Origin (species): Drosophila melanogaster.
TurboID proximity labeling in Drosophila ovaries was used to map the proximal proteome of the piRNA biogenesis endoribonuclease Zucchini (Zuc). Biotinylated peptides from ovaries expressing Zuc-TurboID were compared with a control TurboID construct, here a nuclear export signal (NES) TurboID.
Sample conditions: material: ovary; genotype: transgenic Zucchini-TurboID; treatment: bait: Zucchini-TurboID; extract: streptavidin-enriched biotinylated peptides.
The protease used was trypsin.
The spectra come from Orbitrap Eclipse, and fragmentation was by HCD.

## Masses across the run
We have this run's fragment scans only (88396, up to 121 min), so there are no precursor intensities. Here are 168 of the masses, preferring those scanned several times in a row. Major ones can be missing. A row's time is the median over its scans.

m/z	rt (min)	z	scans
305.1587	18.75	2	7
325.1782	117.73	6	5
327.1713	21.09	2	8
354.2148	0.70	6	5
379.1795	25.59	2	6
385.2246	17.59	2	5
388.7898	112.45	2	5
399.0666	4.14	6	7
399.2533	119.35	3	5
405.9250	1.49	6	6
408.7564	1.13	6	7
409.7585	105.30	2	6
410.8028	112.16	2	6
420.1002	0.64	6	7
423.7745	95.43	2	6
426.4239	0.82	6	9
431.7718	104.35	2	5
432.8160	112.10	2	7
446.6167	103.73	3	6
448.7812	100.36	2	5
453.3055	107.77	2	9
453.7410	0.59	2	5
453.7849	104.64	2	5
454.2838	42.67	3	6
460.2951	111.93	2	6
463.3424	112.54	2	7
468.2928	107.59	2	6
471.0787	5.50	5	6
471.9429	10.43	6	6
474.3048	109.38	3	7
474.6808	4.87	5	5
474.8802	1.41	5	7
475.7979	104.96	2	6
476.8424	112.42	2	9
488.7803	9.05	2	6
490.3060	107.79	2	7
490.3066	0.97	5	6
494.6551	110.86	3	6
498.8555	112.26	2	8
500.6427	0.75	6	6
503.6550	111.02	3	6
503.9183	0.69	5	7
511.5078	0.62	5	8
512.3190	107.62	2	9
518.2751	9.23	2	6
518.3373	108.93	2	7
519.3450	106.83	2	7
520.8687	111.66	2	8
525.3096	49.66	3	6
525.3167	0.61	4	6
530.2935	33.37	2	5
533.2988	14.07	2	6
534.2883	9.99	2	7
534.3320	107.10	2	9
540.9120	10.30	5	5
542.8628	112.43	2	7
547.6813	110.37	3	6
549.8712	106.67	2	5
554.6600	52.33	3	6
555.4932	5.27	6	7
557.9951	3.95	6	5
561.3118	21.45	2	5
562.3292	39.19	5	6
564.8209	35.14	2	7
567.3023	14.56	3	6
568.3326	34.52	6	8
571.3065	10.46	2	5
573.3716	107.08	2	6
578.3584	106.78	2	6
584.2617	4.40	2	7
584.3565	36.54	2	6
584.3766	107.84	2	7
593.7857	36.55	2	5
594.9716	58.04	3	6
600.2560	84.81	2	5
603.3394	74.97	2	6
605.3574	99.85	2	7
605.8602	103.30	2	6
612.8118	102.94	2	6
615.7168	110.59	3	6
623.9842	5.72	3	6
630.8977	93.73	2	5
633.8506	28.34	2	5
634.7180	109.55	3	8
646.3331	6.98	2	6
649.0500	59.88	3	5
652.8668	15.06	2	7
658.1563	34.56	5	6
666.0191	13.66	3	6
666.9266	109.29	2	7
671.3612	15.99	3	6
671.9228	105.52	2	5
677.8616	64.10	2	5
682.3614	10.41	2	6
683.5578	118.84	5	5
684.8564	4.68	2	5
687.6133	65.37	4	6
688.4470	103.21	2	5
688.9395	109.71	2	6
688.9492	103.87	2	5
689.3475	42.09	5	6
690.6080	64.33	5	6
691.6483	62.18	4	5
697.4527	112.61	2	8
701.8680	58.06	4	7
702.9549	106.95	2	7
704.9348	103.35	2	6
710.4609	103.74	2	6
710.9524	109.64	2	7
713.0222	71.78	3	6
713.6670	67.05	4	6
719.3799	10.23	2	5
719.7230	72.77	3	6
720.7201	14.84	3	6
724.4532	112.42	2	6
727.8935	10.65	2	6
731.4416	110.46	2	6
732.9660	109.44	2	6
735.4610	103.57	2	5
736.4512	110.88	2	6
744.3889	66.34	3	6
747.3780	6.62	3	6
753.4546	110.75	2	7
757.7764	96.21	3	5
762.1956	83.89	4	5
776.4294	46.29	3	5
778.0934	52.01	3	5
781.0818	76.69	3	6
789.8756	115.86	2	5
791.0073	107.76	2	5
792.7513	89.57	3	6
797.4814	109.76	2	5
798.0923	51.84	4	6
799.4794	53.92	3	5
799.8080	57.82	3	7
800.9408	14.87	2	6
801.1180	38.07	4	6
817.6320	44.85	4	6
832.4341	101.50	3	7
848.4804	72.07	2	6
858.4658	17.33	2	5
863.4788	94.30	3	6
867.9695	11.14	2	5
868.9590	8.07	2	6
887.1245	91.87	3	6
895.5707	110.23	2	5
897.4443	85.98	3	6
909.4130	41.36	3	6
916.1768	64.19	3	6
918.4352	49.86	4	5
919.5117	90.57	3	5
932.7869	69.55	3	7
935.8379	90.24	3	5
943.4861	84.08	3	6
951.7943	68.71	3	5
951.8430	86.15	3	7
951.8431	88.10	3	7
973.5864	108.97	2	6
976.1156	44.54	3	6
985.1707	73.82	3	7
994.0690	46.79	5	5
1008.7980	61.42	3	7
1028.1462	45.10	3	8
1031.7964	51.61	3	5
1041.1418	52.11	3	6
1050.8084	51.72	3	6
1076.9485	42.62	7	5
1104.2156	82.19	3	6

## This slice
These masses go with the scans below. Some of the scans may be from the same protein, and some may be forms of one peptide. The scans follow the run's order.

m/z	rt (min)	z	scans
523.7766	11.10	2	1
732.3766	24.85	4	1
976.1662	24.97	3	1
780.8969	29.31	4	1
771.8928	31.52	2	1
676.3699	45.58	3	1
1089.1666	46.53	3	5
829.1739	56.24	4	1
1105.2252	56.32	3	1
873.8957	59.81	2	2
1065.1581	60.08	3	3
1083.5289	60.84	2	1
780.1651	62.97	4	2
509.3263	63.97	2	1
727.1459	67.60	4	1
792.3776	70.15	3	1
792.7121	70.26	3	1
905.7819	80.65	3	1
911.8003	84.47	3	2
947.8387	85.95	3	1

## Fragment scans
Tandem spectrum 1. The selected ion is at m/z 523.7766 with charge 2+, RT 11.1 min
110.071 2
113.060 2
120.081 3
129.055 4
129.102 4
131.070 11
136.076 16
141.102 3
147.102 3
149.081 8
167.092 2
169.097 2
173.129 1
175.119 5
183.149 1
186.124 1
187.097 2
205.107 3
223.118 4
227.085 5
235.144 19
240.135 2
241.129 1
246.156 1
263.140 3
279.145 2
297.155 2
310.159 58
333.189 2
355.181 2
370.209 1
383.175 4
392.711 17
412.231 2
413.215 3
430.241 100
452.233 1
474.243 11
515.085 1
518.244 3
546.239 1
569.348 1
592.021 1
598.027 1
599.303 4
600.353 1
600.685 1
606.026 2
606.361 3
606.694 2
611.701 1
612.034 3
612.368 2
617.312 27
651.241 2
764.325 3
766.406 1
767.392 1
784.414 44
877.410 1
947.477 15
Explained peaks: y1 +R at 175.119, y2 +A at 246.156, y3 +S at 333.189, y4 +P at 430.241, y5 +K[+226.0776] at 784.414, y5++ at 392.711, y6 +Y at 947.477, y6++ at 474.243, b2 +VY at 263.140, b3 +K[+226.0776] at 617.312, y4-H2O at 412.231, y4-NH3 at 413.215, y5-H2O at 766.406, y5-NH3 at 767.392, b3-H2O at 599.303, a2 at 235.144, internal K[+226.0776]P at 452.233, internal YK[+226.0776] at 518.244, immonium Y at 136.076
Best candidate: VYK[+226.0776]PSAR
Posterior probability: 0.90
Protein: BcDNA.GH07066 (mino, Q9Y137)

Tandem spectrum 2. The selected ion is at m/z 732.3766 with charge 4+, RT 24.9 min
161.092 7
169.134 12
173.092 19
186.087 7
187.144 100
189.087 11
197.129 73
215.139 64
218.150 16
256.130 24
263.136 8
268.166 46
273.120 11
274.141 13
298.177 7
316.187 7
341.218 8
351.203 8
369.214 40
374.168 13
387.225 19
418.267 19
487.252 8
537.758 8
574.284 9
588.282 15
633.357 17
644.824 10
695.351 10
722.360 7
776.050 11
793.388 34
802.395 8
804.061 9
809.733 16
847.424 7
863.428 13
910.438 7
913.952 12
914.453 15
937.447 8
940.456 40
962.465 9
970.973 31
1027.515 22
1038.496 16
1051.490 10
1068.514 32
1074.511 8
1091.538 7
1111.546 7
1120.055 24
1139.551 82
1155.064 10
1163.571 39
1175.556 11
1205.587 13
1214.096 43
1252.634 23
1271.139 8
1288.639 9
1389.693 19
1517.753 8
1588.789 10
Explained peaks: y2 +AK at 218.150, y4 +SL at 418.267, y6 +SQ at 633.357, y7 +C[+57.0215] at 793.388, y8 +F at 940.456, y9 +Q at 1068.514, y10 +A at 1139.551, y11 +I at 1252.634, y12 +H at 1389.693, y12++ at 695.351, y13 +Q at 1517.753, y14 +A at 1588.789, y15++ +H at 863.428, y16++ +T at 913.952, y17++ +N at 970.973, y18++ +I at 1027.515, y19++ +Q at 1091.538, y20++ +G at 1120.055, y21++ +S at 1163.571, y21+++ at 776.050, y22++ +T at 1214.096, y22+++ at 809.733, y23+++ +I at 847.424, b2 +LT at 215.139, b4 +AT at 387.225, y9-NH3 at 1051.490, y17-NH3++ at 962.465, y20-NH3++ at 1111.546, y21-NH3++ at 1155.064, y22-NH3++ at 1205.587, b2-H2O at 197.129, b3-H2O at 268.166, b4-H2O at 369.214, a2 at 187.144, internal TS-CO at 161.092, internal TA at 173.092, internal GQ at 186.087, internal TS at 189.087, internal TAT-H2O at 256.130, internal SGQ at 273.120, internal TAT at 274.141, internal TIT-H2O at 298.177, internal TIT at 316.187, internal TSGQ at 374.168, y16++ M+1 at 914.453
Best candidate: LTATITSGQINTHAQHIAQFC[+57.0215]SQSLAK
Posterior probability: 0.99
Protein: Eukaryotic translation initiation factor 3 subunit H (eIF3h, Q9U9Q4)

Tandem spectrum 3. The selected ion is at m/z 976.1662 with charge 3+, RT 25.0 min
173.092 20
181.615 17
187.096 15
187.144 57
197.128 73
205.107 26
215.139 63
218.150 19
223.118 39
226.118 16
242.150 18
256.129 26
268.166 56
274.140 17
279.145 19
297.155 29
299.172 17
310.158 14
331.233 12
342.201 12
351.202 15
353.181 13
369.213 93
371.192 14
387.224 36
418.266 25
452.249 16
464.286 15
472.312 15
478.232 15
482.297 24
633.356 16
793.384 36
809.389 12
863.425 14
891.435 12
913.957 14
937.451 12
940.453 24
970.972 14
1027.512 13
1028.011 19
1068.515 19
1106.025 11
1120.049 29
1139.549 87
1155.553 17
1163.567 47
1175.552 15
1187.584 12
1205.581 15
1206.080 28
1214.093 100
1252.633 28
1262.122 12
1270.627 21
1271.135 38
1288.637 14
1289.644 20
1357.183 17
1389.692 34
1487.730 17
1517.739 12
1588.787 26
The same neutral mass as scan 2, at another charge and at about the same time. Recurring here: that scan's y14, y15++, y16++, y17++, y18++, y20++, y21++ and y22++.
Explained peaks: y2 +AK at 218.150, y3 +L at 331.233, y4 +S at 418.266, y6 +SQ at 633.356, y7 +C[+57.0215] at 793.384, y8 +F at 940.453, y9 +Q at 1068.515, y10 +A at 1139.549, y11 +I at 1252.633, y12 +H at 1389.692, y13 +Q at 1517.739, y14 +A at 1588.787, y15++ +H at 863.425, y16++ +T at 913.957, y17++ +N at 970.972, y18++ +I at 1027.512, y20++ +GQ at 1120.049, y21++ +S at 1163.567, y22++ +T at 1214.093, y23++ +I at 1270.627, b2 +LT at 215.139, b4 +AT at 387.224, y22-NH3++ at 1205.581, y23-NH3++ at 1262.122, b2-H2O at 197.128, b3-H2O at 268.166, b4-H2O at 369.213, b5-H2O at 482.297, a2 at 187.144, internal TA at 173.092, internal QI at 242.150, internal TAT-H2O at 256.129, internal TAT at 274.140, internal GQI at 299.172, y18++ M+1 at 1028.011, y22-NH3++ M+1 at 1206.080, y23++ M+1 at 1271.135
Best candidate: LTATITSGQINTHAQHIAQFC[+57.0215]SQSLAK
Posterior probability: 0.99
Protein: Eukaryotic translation initiation factor 3 subunit H (eIF3h, Q9U9Q4)

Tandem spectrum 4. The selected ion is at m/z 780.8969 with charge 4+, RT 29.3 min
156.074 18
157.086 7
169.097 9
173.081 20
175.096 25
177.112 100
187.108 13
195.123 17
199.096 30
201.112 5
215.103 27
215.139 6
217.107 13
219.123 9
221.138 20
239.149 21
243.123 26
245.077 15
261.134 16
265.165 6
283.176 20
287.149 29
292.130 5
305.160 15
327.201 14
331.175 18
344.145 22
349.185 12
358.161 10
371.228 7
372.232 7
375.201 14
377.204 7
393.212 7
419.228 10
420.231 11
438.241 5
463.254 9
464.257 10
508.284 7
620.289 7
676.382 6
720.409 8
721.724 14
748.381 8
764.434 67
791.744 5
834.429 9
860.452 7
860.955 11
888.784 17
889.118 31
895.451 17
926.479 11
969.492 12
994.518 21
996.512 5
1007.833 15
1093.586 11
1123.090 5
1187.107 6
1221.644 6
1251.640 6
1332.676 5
Explained peaks: y3 +TEK at 377.204, y6 +KQD at 748.381, y7 +F at 895.451, y8 +V at 994.518, y9 +V at 1093.586, y10 +Q at 1221.644, y21++ at 1332.676, y21+++ at 888.784, y22+++ +L at 926.479, y23+++ +E at 969.492, y24+++ +D at 1007.833, b2 +VD at 215.103, b3 +E at 344.145, b5 +LY at 620.289, b19++ at 1187.107, b20+++ +K at 834.429, a2 at 187.108, internal QVV at 327.201, internal DEL at 358.161, y21+++ M+1 at 889.118
Best candidate: VDELYQEAVRYNKYQQVVFKQDTEK
Posterior probability: 0.99
Protein: Eukaryotic translation initiation factor 3 subunit H (eIF3h, Q9U9Q4)

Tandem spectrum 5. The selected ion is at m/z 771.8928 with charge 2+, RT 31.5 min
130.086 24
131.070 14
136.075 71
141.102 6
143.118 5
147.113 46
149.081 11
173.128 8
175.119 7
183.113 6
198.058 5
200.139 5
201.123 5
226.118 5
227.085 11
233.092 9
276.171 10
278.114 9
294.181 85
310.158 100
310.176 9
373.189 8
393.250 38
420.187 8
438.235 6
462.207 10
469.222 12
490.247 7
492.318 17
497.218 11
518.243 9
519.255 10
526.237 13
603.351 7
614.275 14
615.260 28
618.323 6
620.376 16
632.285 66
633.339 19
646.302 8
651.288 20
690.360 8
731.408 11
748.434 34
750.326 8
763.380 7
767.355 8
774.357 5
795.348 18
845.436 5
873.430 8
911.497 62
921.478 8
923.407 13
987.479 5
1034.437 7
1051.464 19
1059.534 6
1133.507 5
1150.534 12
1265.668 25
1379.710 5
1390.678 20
Explained peaks: y1 +K at 147.113, y2 +F at 294.181, y3 +V at 393.250, y4 +V at 492.318, y5 +Q at 620.376, y6 +Q at 748.434, y7 +Y at 911.497, y8 +K[+226.0776] at 1265.668, y8++ at 633.339, y9 +N at 1379.710, y9++ at 690.360, b2 +YN at 278.114, b3 +K[+226.0776] at 632.285, b4 +Y at 795.348, b5 +Q at 923.407, b5++ at 462.207, b6 +Q at 1051.464, b6++ at 526.237, b7 +V at 1150.534, y1-NH3 at 130.086, y2-H2O at 276.171, y5-NH3 at 603.351, y6-NH3 at 731.408, b3-H2O at 614.275, b3-NH3 at 615.260, b6-NH3 at 1034.437, b7-NH3 at 1133.507, a4 at 767.355, precursor-NH3++ at 763.380, internal YQQ at 420.187, internal NK[+226.0776] at 469.222, internal K[+226.0776]Y-CO at 490.247, internal K[+226.0776]Y at 518.243, internal YQQV at 519.255, internal K[+226.0776]YQ at 646.302, internal K[+226.0776]YQQ at 774.357, immonium Y at 136.075
Best candidate: YNK[+226.0776]YQQVVFK
Posterior probability: 0.90
Protein: Eukaryotic translation initiation factor 3 subunit H (eIF3h, Q9U9Q4)

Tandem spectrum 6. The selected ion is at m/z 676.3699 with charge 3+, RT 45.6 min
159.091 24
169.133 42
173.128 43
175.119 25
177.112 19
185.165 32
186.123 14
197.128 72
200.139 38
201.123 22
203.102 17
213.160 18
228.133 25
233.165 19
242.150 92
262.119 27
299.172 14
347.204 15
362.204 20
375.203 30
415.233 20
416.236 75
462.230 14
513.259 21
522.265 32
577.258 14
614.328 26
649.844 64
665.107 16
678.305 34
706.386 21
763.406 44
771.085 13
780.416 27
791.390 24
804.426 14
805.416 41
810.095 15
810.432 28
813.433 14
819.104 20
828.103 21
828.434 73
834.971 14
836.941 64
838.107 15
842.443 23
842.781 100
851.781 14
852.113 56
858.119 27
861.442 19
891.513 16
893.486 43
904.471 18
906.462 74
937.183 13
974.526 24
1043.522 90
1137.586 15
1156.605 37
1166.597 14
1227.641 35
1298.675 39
Explained peaks: y1 +R at 175.119, y8 at 805.416, y9 +T at 906.462, y10 +H at 1043.522, y10++ at 522.265, y11 +L at 1156.605, y12 +A at 1227.641, y12++ at 614.328, y13 +A at 1298.675, y13++ at 649.844, y14++ +I at 706.386, y15++ +N at 763.406, y16++ +F at 836.941, y17++ +L at 893.486, b3 +AAV at 242.150, y10-H2O++ at 513.259, y16-NH3++ at 828.434, internal VT-CO at 173.128, internal VL-CO at 185.165, internal NI-CO at 200.139, internal VT at 201.123, internal VL at 213.160, internal NI at 228.133, internal FN at 262.119, internal NIA at 299.172, internal LFN at 375.203
Best candidate: AAVLFNIAALHTQSGASVTR
Posterior probability: 0.99
Protein: SD03094p (mop, Q960G3)

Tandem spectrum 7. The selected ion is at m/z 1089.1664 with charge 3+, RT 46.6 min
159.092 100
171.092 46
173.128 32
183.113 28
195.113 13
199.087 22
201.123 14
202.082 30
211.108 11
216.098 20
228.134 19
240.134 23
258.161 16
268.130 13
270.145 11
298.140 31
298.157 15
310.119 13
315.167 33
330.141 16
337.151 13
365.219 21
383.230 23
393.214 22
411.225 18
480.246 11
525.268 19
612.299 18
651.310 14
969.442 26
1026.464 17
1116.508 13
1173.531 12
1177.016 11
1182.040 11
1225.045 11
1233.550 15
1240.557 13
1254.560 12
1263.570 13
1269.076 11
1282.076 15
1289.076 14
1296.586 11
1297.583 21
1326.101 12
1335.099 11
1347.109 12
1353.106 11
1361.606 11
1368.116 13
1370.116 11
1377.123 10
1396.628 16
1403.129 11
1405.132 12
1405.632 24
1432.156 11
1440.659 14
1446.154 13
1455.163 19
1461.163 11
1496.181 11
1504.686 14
Explained peaks: y11 at 969.442, y12 +G at 1026.464, y28++ at 1347.109, b2 +[+57.0215]-SA at 216.098, b25++ at 1254.560, b29++ at 1440.659, b26-H2O++ at 1289.076, b29-NH3++ at 1432.156
Best candidate: [+57.0215]-SAPYPGFNGHGPANGGQRRM[+15.9949]NGGGPSMGPGGPR
Posterior probability: 0.30
Protein: RNA helicase (DmRH5, Q8MZI3), if the peptide is right

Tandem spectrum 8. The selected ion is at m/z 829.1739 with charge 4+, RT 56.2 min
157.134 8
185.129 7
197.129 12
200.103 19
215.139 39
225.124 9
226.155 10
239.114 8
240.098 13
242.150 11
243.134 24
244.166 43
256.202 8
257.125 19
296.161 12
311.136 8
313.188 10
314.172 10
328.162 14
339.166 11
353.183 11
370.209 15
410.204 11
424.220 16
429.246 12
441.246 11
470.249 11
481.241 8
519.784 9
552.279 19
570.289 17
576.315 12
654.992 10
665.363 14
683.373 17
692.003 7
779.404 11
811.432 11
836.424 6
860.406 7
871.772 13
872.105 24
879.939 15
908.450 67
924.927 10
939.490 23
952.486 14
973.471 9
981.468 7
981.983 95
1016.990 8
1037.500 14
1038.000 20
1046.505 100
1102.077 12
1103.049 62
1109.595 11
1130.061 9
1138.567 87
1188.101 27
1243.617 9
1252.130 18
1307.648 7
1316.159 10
Explained peaks: y2 +PK at 244.166, y5 +GGA at 429.246, y6 +F at 576.315, y14++ at 779.404, y15++ +N at 836.424, y16++ +S at 879.939, y17++ +G at 908.450, y18++ +F at 981.983, y18+++ at 654.992, y19++ +E at 1046.505, y20++ +I at 1103.049, y21++ +A at 1138.567, y22++ +V at 1188.101, y23++ +Q at 1252.130, y24++ +Q at 1316.159, b2 +EL at 243.134, b3 +A at 314.172, b5 +QQ at 570.289, b6 +I at 683.373, b7 +Q at 811.432, b8 +Q at 939.490, b10 +VA at 1109.595, y2-H2O at 226.155, y18-NH3++ at 973.471, y19-H2O++ at 1037.500, y19-NH3++ at 1038.000, y21-NH3++ at 1130.061, y23-NH3++ at 1243.617, y24-NH3++ at 1307.648, b2-H2O at 225.124, b3-H2O at 296.161, b4-H2O at 424.220, b5-H2O at 552.279, b6-H2O at 665.363, a2 at 215.139, internal LA-CO at 157.134, internal LA at 185.129, internal AQ at 200.103, internal TH at 239.114, internal QI at 242.150, internal QQ at 257.125, internal LAQ at 313.188, internal AQQ at 328.162, internal QQI at 370.209, internal LAQQ at 441.246
Best candidate: ELAQQIQQVAIEFGSNTHVRNTC[+57.0215]IFGGAPK
Posterior probability: 0.99
Protein: RNA helicase (DmRH5, Q8MZI3)

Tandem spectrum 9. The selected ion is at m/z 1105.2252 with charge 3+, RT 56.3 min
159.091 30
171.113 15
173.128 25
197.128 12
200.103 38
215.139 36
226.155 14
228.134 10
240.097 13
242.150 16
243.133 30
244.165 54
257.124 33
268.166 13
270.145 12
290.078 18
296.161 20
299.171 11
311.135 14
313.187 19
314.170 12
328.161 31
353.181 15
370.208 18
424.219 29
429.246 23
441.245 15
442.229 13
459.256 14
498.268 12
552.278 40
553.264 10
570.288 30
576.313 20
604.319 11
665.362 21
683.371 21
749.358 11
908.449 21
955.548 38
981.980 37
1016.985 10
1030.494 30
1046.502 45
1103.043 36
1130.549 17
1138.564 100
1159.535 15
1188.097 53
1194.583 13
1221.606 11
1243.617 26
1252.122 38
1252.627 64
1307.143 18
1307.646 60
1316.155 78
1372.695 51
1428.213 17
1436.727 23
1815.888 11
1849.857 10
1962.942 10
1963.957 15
The same neutral mass as scan 8, at another charge and at about the same time. The peaks in common include that scan's y17++, y18++, y19++, y20++, y21++, y22++, y23++ and y24++.
Explained peaks: y2 +PK at 244.165, y5 +GGA at 429.246, y6 +F at 576.313, y17 at 1815.888, y17++ at 908.449, y18 +F at 1962.942, y18++ at 981.980, y19++ +E at 1046.502, y20++ +I at 1103.043, y21++ +A at 1138.564, y22++ +V at 1188.097, y23++ +Q at 1252.122, y24++ +Q at 1316.155, y25++ +I at 1372.695, y26++ +Q at 1436.727, b2 +EL at 243.133, b3 +A at 314.170, b4 +Q at 442.229, b5 +Q at 570.288, b6 +I at 683.371, y2-H2O at 226.155, y23-NH3++ at 1243.617, y24-H2O++ at 1307.143, y24-NH3++ at 1307.646, y26-NH3++ at 1428.213, b3-H2O at 296.161, b4-H2O at 424.219, b5-H2O at 552.278, b5-NH3 at 553.264, b6-H2O at 665.362, a2 at 215.139, internal VA at 171.113, internal AQ at 200.103, internal QV at 228.134, internal QI at 242.150, internal QQ at 257.124, internal QVA at 299.171, internal LAQ at 313.187, internal AQQ at 328.161, internal QQI at 370.208, internal LAQQ at 441.245, internal QQIQ at 498.268, y23++ M+1 at 1252.627, y18 M+1 at 1963.957
Best candidate: ELAQQIQQVAIEFGSNTHVRNTC[+57.0215]IFGGAPK
Posterior probability: 0.99
Protein: RNA helicase (DmRH5, Q8MZI3)

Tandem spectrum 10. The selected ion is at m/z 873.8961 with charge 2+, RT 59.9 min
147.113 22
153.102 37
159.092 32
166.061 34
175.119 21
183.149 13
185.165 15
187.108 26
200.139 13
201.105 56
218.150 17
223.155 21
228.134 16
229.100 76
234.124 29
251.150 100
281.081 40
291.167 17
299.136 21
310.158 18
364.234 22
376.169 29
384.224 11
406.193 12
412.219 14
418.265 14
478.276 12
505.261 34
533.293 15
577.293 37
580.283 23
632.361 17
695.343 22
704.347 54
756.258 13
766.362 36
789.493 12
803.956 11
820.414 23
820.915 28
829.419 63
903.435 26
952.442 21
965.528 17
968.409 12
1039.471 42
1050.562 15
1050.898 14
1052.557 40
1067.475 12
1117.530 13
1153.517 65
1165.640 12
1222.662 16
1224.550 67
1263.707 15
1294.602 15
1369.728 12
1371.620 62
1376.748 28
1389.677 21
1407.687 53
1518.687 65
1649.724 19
Explained peaks: y1 +R at 175.119, y4 +NYQ at 580.283, y5 +W at 766.362, y6 +W at 952.442, y7 +S at 1039.471, y8 +N at 1153.517, y9 +A at 1224.550, y10 +F at 1371.620, y11 +F at 1518.687, y12 +M at 1649.724, b2 +PM at 229.100, b3 +F at 376.169, a2 at 201.105, immonium W at 159.092
Best candidate: PMFFANSWWNYQR
Posterior probability: 0.99
Protein: Papilin (Ppn, Q868Z9)

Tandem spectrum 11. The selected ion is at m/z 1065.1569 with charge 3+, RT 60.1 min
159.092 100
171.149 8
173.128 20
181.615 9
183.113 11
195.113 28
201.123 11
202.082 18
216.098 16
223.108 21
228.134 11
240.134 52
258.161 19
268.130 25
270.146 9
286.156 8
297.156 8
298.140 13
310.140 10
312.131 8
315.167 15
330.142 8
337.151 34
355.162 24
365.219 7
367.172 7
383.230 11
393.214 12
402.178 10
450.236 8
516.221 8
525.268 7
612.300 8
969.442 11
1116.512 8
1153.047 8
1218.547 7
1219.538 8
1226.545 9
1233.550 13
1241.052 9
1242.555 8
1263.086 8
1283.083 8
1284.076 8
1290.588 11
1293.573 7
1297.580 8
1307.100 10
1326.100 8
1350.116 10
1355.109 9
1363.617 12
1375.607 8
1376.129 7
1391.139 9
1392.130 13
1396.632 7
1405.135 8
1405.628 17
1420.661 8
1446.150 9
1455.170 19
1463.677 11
Explained peaks: y11 at 969.442, b25++ at 1218.547, a3 at 228.134
Best candidate: SAPYPGFN[+0.9840]GHGPANGGQRRMNGGGPSMGPGGPR
Posterior probability: 0.25
Lower-ranked matches: SAPYPGFNGHGPANGGQRRMN[+0.9840]GGGPSMGPGGPR (prob. 0.10); SAPYPGFNGHGPAN[+0.9840]GGQRRMNGGGPSMGPGGPR (prob. 0.05)
Protein: RNA helicase (DmRH5, Q8MZI3), if the peptide is right

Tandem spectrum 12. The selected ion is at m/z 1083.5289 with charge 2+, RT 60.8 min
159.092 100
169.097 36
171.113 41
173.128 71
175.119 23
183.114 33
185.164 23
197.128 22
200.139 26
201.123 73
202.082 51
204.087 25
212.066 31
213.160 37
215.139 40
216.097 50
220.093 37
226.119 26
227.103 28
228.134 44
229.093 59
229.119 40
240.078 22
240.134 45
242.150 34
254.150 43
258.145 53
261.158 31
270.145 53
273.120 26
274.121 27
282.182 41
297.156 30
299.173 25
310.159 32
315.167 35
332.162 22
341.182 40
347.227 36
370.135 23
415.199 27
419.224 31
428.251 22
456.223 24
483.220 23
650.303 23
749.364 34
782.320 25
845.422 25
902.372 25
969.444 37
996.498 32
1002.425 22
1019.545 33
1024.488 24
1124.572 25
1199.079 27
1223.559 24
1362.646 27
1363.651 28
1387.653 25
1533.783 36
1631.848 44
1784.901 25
Explained peaks: none made
Best candidate: no confident match

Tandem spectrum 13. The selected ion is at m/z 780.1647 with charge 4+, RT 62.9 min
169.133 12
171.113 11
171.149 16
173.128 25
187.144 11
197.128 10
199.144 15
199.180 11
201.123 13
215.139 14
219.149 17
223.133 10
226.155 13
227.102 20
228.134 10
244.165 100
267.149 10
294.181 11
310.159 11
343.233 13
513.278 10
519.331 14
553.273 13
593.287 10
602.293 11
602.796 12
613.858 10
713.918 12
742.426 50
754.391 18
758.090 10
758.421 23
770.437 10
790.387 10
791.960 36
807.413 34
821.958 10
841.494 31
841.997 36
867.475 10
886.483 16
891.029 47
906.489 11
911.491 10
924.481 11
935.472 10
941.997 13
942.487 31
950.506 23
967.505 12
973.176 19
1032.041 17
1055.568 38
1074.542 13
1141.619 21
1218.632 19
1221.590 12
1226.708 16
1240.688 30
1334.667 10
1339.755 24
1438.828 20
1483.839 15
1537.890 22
Explained peaks: y2 +FK at 294.181, y3++ +V at 197.128, y7 at 911.491, y13++ at 821.958, y14++ +E at 886.483, y15++ +Q at 950.506, y16++ +Y at 1032.041, y19+++ +DEL at 807.413, y22+++ +ERV at 935.472, y23+++ +I at 973.176, b2 +SL at 201.123, b8 at 942.487, b9 +L at 1055.568, b10 +Y at 1218.632, y15-NH3++ at 941.997, b8-H2O at 924.481, a2 at 173.128
Best candidate: SLIERVDELYQEAVRYNKYQQVVFK
Posterior probability: 0.90
Protein: Eukaryotic translation initiation factor 3 subunit H (eIF3h, Q9U9Q4)
Looks chimeric with: FFKAANQPESTIVVVGTVTDDARLLVVPK, charge 4, m/z 779.44; its peaks: y2 at 244.165, y3 at 343.233, b11 at 1221.590, y11 at 1226.708, b12 at 1334.667, y14 at 1483.839

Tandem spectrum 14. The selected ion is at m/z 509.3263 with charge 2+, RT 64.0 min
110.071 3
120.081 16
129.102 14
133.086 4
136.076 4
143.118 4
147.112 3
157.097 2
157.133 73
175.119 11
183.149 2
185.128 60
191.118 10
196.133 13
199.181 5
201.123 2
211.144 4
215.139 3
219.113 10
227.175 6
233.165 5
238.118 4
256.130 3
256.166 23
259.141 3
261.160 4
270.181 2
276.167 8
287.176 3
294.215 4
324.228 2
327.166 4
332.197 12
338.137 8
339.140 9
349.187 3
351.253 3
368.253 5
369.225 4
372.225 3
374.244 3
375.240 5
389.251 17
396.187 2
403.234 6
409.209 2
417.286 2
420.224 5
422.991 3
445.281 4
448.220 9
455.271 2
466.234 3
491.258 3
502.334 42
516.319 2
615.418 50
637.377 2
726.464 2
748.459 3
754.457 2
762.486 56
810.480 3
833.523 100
Explained peaks: y1 +R at 175.119, y2 +T at 276.167, y3 +L at 389.251, y4 +L at 502.334, y5 +L at 615.418, y6 +F at 762.486, y7 +A at 833.523, b2 +AL at 185.128, b3 +A at 256.166, b4 +F at 403.234, b5 +L at 516.319, y2-NH3 at 259.141, y3-NH3 at 372.225, a2 at 157.133, a4 at 375.240, internal AF-CO at 191.118, internal LL-CO at 199.181, internal LT at 215.139, internal AF at 219.113, internal LL at 227.175, internal FL-CO at 233.165, internal FL at 261.160, internal LAF at 332.197, internal FLL at 374.244, internal LAFL at 445.281, immonium F at 120.081
Best candidate: ALAFLLLTR
Posterior probability: 0.99
Protein: BcDNA.GH07066 (mino, Q9Y137)

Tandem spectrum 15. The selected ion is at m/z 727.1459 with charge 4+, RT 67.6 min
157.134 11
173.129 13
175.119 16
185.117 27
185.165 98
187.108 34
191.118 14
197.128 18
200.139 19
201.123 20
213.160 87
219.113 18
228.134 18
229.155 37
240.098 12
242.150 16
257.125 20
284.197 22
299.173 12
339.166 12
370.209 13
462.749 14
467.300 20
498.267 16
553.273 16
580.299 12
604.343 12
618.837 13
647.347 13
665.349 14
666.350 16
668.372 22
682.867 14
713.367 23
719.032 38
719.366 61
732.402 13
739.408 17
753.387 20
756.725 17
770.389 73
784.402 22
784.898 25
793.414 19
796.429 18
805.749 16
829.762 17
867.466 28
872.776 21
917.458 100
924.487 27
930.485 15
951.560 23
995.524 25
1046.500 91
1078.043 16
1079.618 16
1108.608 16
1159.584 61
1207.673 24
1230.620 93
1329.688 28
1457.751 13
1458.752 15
Explained peaks: y1 +R at 175.119, y6 at 713.367, y7 +G at 770.389, y8 +F at 917.458, y9 +E at 1046.500, y10 +I at 1159.584, y10++ at 580.299, y11 +A at 1230.620, y12 +V at 1329.688, y12++ at 665.349, y13 +Q at 1457.751, y14++ +Q at 793.414, y20+++ at 756.725, b2 +VL at 213.160, b3 +A at 284.197, b9 at 951.560, b10 +Q at 1079.618, b11 +Q at 1207.673, b11++ at 604.343, y14-H2O++ at 784.402, y14-NH3++ at 784.898, a2 at 185.165, internal QV-CO at 200.139, internal QV at 228.134, internal QI at 242.150, internal QQ at 257.125, internal QVA at 299.173, internal QQI at 370.209, internal QQIQ at 498.267, internal PTRELA at 668.372, y13 M+1 at 1458.752
Best candidate: VLAPTRELAQQIQQVAIEFGSNTHVR
Posterior probability: 0.99
Protein: RNA helicase (DmRH5, Q8MZI3)

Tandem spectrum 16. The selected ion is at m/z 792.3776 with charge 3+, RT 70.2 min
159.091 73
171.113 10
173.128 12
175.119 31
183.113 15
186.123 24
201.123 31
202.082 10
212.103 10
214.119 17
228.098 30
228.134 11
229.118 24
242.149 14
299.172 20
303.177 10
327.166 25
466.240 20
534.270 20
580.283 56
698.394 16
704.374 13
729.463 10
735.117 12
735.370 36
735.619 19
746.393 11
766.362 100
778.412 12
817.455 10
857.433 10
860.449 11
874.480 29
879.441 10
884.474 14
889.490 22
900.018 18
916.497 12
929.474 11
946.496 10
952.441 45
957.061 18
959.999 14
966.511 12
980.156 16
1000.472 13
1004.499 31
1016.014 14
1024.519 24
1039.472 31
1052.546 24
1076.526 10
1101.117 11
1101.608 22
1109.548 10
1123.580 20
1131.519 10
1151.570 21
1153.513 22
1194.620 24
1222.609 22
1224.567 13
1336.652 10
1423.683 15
Relative to scan 10, the neutral mass is about 628.33 Da heavier. Shared peaks include scan 10's y1, y4, y5, y6, y7 and y8. Moved by the same mass: scan 10's b2 to 857.433 (b7 here), b3 to 1004.499 (b8 here).
Explained peaks: y1 +R at 175.119, y2 +Q at 303.177, y3 +Y at 466.240, y4 +N at 580.283, y5 +W at 766.362, y6 +W at 952.441, y7 +S at 1039.472, y8 +N at 1153.513, y15++ at 1000.472, y17++ +DF at 1131.519, b2 +ID at 229.118, b7 at 857.433, b8 +F at 1004.499, b9 +F at 1151.570, b10 +A at 1222.609, b11 +N at 1336.652, b12 +S at 1423.683, a2 at 201.123, a9 at 1123.580, internal NS at 202.082, immonium W at 159.091
Best candidate: IDFPRPMFFANSWWNYQR
Posterior probability: 0.99
Protein: Papilin (Ppn, Q868Z9)

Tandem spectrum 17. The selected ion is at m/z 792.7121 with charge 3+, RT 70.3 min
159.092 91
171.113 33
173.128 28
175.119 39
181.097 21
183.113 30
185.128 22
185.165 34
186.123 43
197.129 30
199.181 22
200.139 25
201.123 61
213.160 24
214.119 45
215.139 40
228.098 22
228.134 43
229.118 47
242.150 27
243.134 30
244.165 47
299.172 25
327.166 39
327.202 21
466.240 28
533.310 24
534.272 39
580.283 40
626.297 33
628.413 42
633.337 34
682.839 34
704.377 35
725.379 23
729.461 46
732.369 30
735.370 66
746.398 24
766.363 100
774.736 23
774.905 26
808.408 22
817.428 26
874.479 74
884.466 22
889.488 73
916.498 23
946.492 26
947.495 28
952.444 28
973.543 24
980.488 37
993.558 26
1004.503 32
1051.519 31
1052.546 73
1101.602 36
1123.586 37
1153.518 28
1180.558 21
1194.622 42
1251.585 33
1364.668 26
Explained peaks: y1 +R at 175.119, y3 +YQ at 466.240, y4 +N at 580.283, y5 +W at 766.363, y6 +W at 952.444, y8 +NS at 1153.518, b2 +ID at 229.118, b8 at 1004.503, a2 at 201.123, immonium W at 159.092
Best candidate: IDFPRPMFFANSWWNYQR as its M+1 isotope
Posterior probability: 0.90
Protein: Papilin (Ppn, Q868Z9)

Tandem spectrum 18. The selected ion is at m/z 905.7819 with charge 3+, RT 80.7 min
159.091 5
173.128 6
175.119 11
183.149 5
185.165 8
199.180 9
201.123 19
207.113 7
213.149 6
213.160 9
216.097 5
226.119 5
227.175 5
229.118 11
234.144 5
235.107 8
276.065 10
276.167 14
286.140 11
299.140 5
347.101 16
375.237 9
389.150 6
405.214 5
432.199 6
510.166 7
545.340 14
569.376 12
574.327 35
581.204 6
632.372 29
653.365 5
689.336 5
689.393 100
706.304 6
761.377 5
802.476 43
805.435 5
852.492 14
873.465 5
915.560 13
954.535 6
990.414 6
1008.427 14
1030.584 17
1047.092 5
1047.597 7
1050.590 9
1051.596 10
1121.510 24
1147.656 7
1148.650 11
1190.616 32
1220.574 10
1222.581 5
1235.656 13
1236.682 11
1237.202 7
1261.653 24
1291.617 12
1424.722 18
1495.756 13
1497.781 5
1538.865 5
Explained peaks: y1 +R at 175.119, y2 +T at 276.167, y3 +V at 375.237, y5 +GL at 545.340, y6 +S at 632.372, y7 +G at 689.393, y8 +L at 802.476, y9 +L at 915.560, y10 +D at 1030.584, y11 +C[+57.0215] at 1190.616, y12 +A at 1261.653, y13 +Y at 1424.722, y14 +A at 1495.756, b2 +DI at 229.118, b3 +G at 286.140, b7 at 706.304, b10 +SSQ at 1008.427, b11 +I at 1121.510, b12 +V at 1220.574, b13 +A at 1291.617, b10-H2O at 990.414, a2 at 201.123, internal IV-CO at 185.165, internal LL-CO at 199.180, internal FS-CO at 207.113, internal IV at 213.160, internal SQ at 216.097, internal LL at 227.175, internal FS at 235.107, internal C[+57.0215]D at 276.065, internal AC[+57.0215]D at 347.101, internal C[+57.0215]DL at 389.150, internal IGFS at 405.214, internal YAC[+57.0215]D at 510.166
Best candidate: DIGFSGESSQIVAYAC[+57.0215]DLLGSGLVTR
Posterior probability: 0.99
Protein: BcDNA.GH07066 (mino, Q9Y137)

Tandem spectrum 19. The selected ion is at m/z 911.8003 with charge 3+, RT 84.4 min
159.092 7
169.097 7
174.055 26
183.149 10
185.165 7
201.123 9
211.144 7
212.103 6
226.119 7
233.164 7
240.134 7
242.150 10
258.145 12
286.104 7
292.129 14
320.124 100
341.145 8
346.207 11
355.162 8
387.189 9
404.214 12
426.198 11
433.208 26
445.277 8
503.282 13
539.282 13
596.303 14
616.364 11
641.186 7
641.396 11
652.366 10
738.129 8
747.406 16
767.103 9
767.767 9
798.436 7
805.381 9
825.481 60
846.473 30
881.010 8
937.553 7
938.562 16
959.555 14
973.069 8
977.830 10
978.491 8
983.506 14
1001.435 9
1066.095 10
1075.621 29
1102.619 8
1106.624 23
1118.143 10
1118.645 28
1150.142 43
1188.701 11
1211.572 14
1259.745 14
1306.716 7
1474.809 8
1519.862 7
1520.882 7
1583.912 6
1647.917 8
Explained peaks: y3 +QEK at 404.214, y4 +V at 503.282, y5 +L at 616.364, y6 +M at 747.406, y7 +V at 846.473, y8 +I at 959.555, y9 +F at 1106.624, b3 +AAP at 240.134, b4 +D at 355.162, b6 +QL at 596.303, b10 at 1001.435, b12 +PI at 1211.572, y2-H2O at 258.145, y3-NH3 at 387.189, internal PDQ at 341.145
Best candidate: AAPDQLTC[+57.0215]SGPISESLFIVMLVQEK
Posterior probability: 0.99
Protein: Papilin (Ppn, Q868Z9)

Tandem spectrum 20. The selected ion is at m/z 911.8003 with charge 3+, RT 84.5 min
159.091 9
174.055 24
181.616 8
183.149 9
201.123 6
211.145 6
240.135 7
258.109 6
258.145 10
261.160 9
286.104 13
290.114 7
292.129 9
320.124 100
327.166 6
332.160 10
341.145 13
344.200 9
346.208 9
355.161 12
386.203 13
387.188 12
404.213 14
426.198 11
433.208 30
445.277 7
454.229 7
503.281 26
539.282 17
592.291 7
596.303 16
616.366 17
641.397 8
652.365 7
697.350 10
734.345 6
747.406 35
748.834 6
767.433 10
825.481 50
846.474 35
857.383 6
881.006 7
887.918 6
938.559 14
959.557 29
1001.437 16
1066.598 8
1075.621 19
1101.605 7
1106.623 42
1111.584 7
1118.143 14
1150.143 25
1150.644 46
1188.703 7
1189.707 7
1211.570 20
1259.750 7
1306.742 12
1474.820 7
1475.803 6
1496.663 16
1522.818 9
The same precursor as scan 19 and at about the same time. Shared peaks include scan 19's b12, y3, y4, y5, y6, y7, y8 and y9.
Explained peaks: y3 +QEK at 404.213, y4 +V at 503.281, y5 +L at 616.366, y6 +M at 747.406, y7 +V at 846.474, y8 +I at 959.557, y9 +F at 1106.623, y11 +SL at 1306.742, y13 +SE at 1522.818, b3 +AAP at 240.135, b4 +D at 355.161, b6 +QL at 596.303, b7 +T at 697.350, b8 +C[+57.0215] at 857.383, b10 +SG at 1001.437, b12 +PI at 1211.570, y2-H2O at 258.145, y3-H2O at 386.203, y3-NH3 at 387.188, b15-H2O at 1496.663, a4 at 327.166, internal PDQ at 341.145, internal IVM at 344.200, internal PDQL at 454.229
Best candidate: AAPDQLTC[+57.0215]SGPISESLFIVMLVQEK
Posterior probability: 0.99
Protein: Papilin (Ppn, Q868Z9)

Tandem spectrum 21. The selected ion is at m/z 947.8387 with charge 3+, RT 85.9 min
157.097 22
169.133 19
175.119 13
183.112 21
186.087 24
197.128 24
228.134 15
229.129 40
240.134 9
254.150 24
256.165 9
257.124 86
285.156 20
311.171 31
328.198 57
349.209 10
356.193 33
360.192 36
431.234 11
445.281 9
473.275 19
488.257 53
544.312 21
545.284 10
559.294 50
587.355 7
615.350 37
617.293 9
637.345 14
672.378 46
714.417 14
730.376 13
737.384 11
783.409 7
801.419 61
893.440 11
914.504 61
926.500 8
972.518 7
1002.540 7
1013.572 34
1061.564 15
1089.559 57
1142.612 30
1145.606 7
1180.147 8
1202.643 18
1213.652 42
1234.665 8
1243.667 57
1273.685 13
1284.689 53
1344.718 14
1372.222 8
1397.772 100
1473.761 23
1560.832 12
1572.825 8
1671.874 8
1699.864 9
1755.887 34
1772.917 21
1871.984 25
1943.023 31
Explained peaks: y1 +R at 175.119, y4 +GQA at 431.234, y5 +L at 544.312, y7 +LG at 714.417, y14 at 1397.772, y17 +DSR at 1755.887, b24++ at 1234.665, y2-NH3 at 229.129, y7-NH3++ at 349.209
Best candidate: NSLSK[+42.0106]SVQISDSRRGTSGQPLGLGQAR
Posterior probability: 0.40
Lower-ranked matches: [+42.0106]-NSLSKSVQISDSRRGTSGQPLGLGQAR (prob. 0.15)
Protein: Uncharacterized protein, isoform C (Cables1, A0A0B4KF19), if the peptide is right

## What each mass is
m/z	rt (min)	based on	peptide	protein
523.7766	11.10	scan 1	VYK[+226.0776]PSAR	mino
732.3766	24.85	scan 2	LTATITSGQINTHAQHIAQFC[+57.0215]SQSLAK	eIF3h
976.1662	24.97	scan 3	LTATITSGQINTHAQHIAQFC[+57.0215]SQSLAK	eIF3h
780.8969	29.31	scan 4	VDELYQEAVRYNKYQQVVFKQDTEK	eIF3h
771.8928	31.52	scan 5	YNK[+226.0776]YQQVVFK	eIF3h
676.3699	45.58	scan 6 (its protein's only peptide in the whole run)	AAVLFNIAALHTQSGASVTR	mop (rests on one peptide)
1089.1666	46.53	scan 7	[+57.0215]-SAPYPGFNGHGPANGGQRRM[+15.9949]NGGGPSMGPGGPR (only a guess)	DmRH5, if the peptide is right
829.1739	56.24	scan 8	ELAQQIQQVAIEFGSNTHVRNTC[+57.0215]IFGGAPK	DmRH5
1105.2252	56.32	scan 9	ELAQQIQQVAIEFGSNTHVRNTC[+57.0215]IFGGAPK	DmRH5
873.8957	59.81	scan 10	PMFFANSWWNYQR	Ppn
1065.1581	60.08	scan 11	SAPYPGFN[+0.9840]GHGPANGGQRRMNGGGPSMGPGGPR (only a guess)	DmRH5, if the peptide is right
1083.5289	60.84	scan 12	unknown	-
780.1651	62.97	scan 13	SLIERVDELYQEAVRYNKYQQVVFK	eIF3h
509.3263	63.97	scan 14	ALAFLLLTR	mino
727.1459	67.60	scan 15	VLAPTRELAQQIQQVAIEFGSNTHVR	DmRH5
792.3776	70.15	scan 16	IDFPRPMFFANSWWNYQR	Ppn
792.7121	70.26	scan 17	IDFPRPMFFANSWWNYQR as its M+1 isotope	Ppn
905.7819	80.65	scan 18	DIGFSGESSQIVAYAC[+57.0215]DLLGSGLVTR	mino
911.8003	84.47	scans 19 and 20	AAPDQLTC[+57.0215]SGPISESLFIVMLVQEK	Ppn
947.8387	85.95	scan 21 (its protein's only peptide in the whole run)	NSLSK[+42.0106]SVQISDSRRGTSGQPLGLGQAR (only a guess)	Cables1, if the peptide is right (rests on one peptide)

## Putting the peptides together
- Scans 1, 14 and 18: 3 peptides of BcDNA.GH07066 (mino, Q9Y137). These scans cover residues 458-464, 511-519 and 545-570 of its 850 residues.
- Scans 2, 3, 4, 5 and 13: 4 peptides of Eukaryotic translation initiation factor 3 subunit H (eIF3h, Q9U9Q4). These scans cover residues 226-255 and 295-321 of its 338 residues.
- Scans 8, 9 and 15: 2 peptides of RNA helicase (DmRH5, Q8MZI3). These scans cover residues 235-270 of its 818 residues. Scans 7 and 11 may belong here too.
- Scans 10, 16, 17, 19 and 20: 3 peptides of Papilin (Ppn, Q868Z9). These scans cover residues 271-288 and 294-318 of its 2898 residues.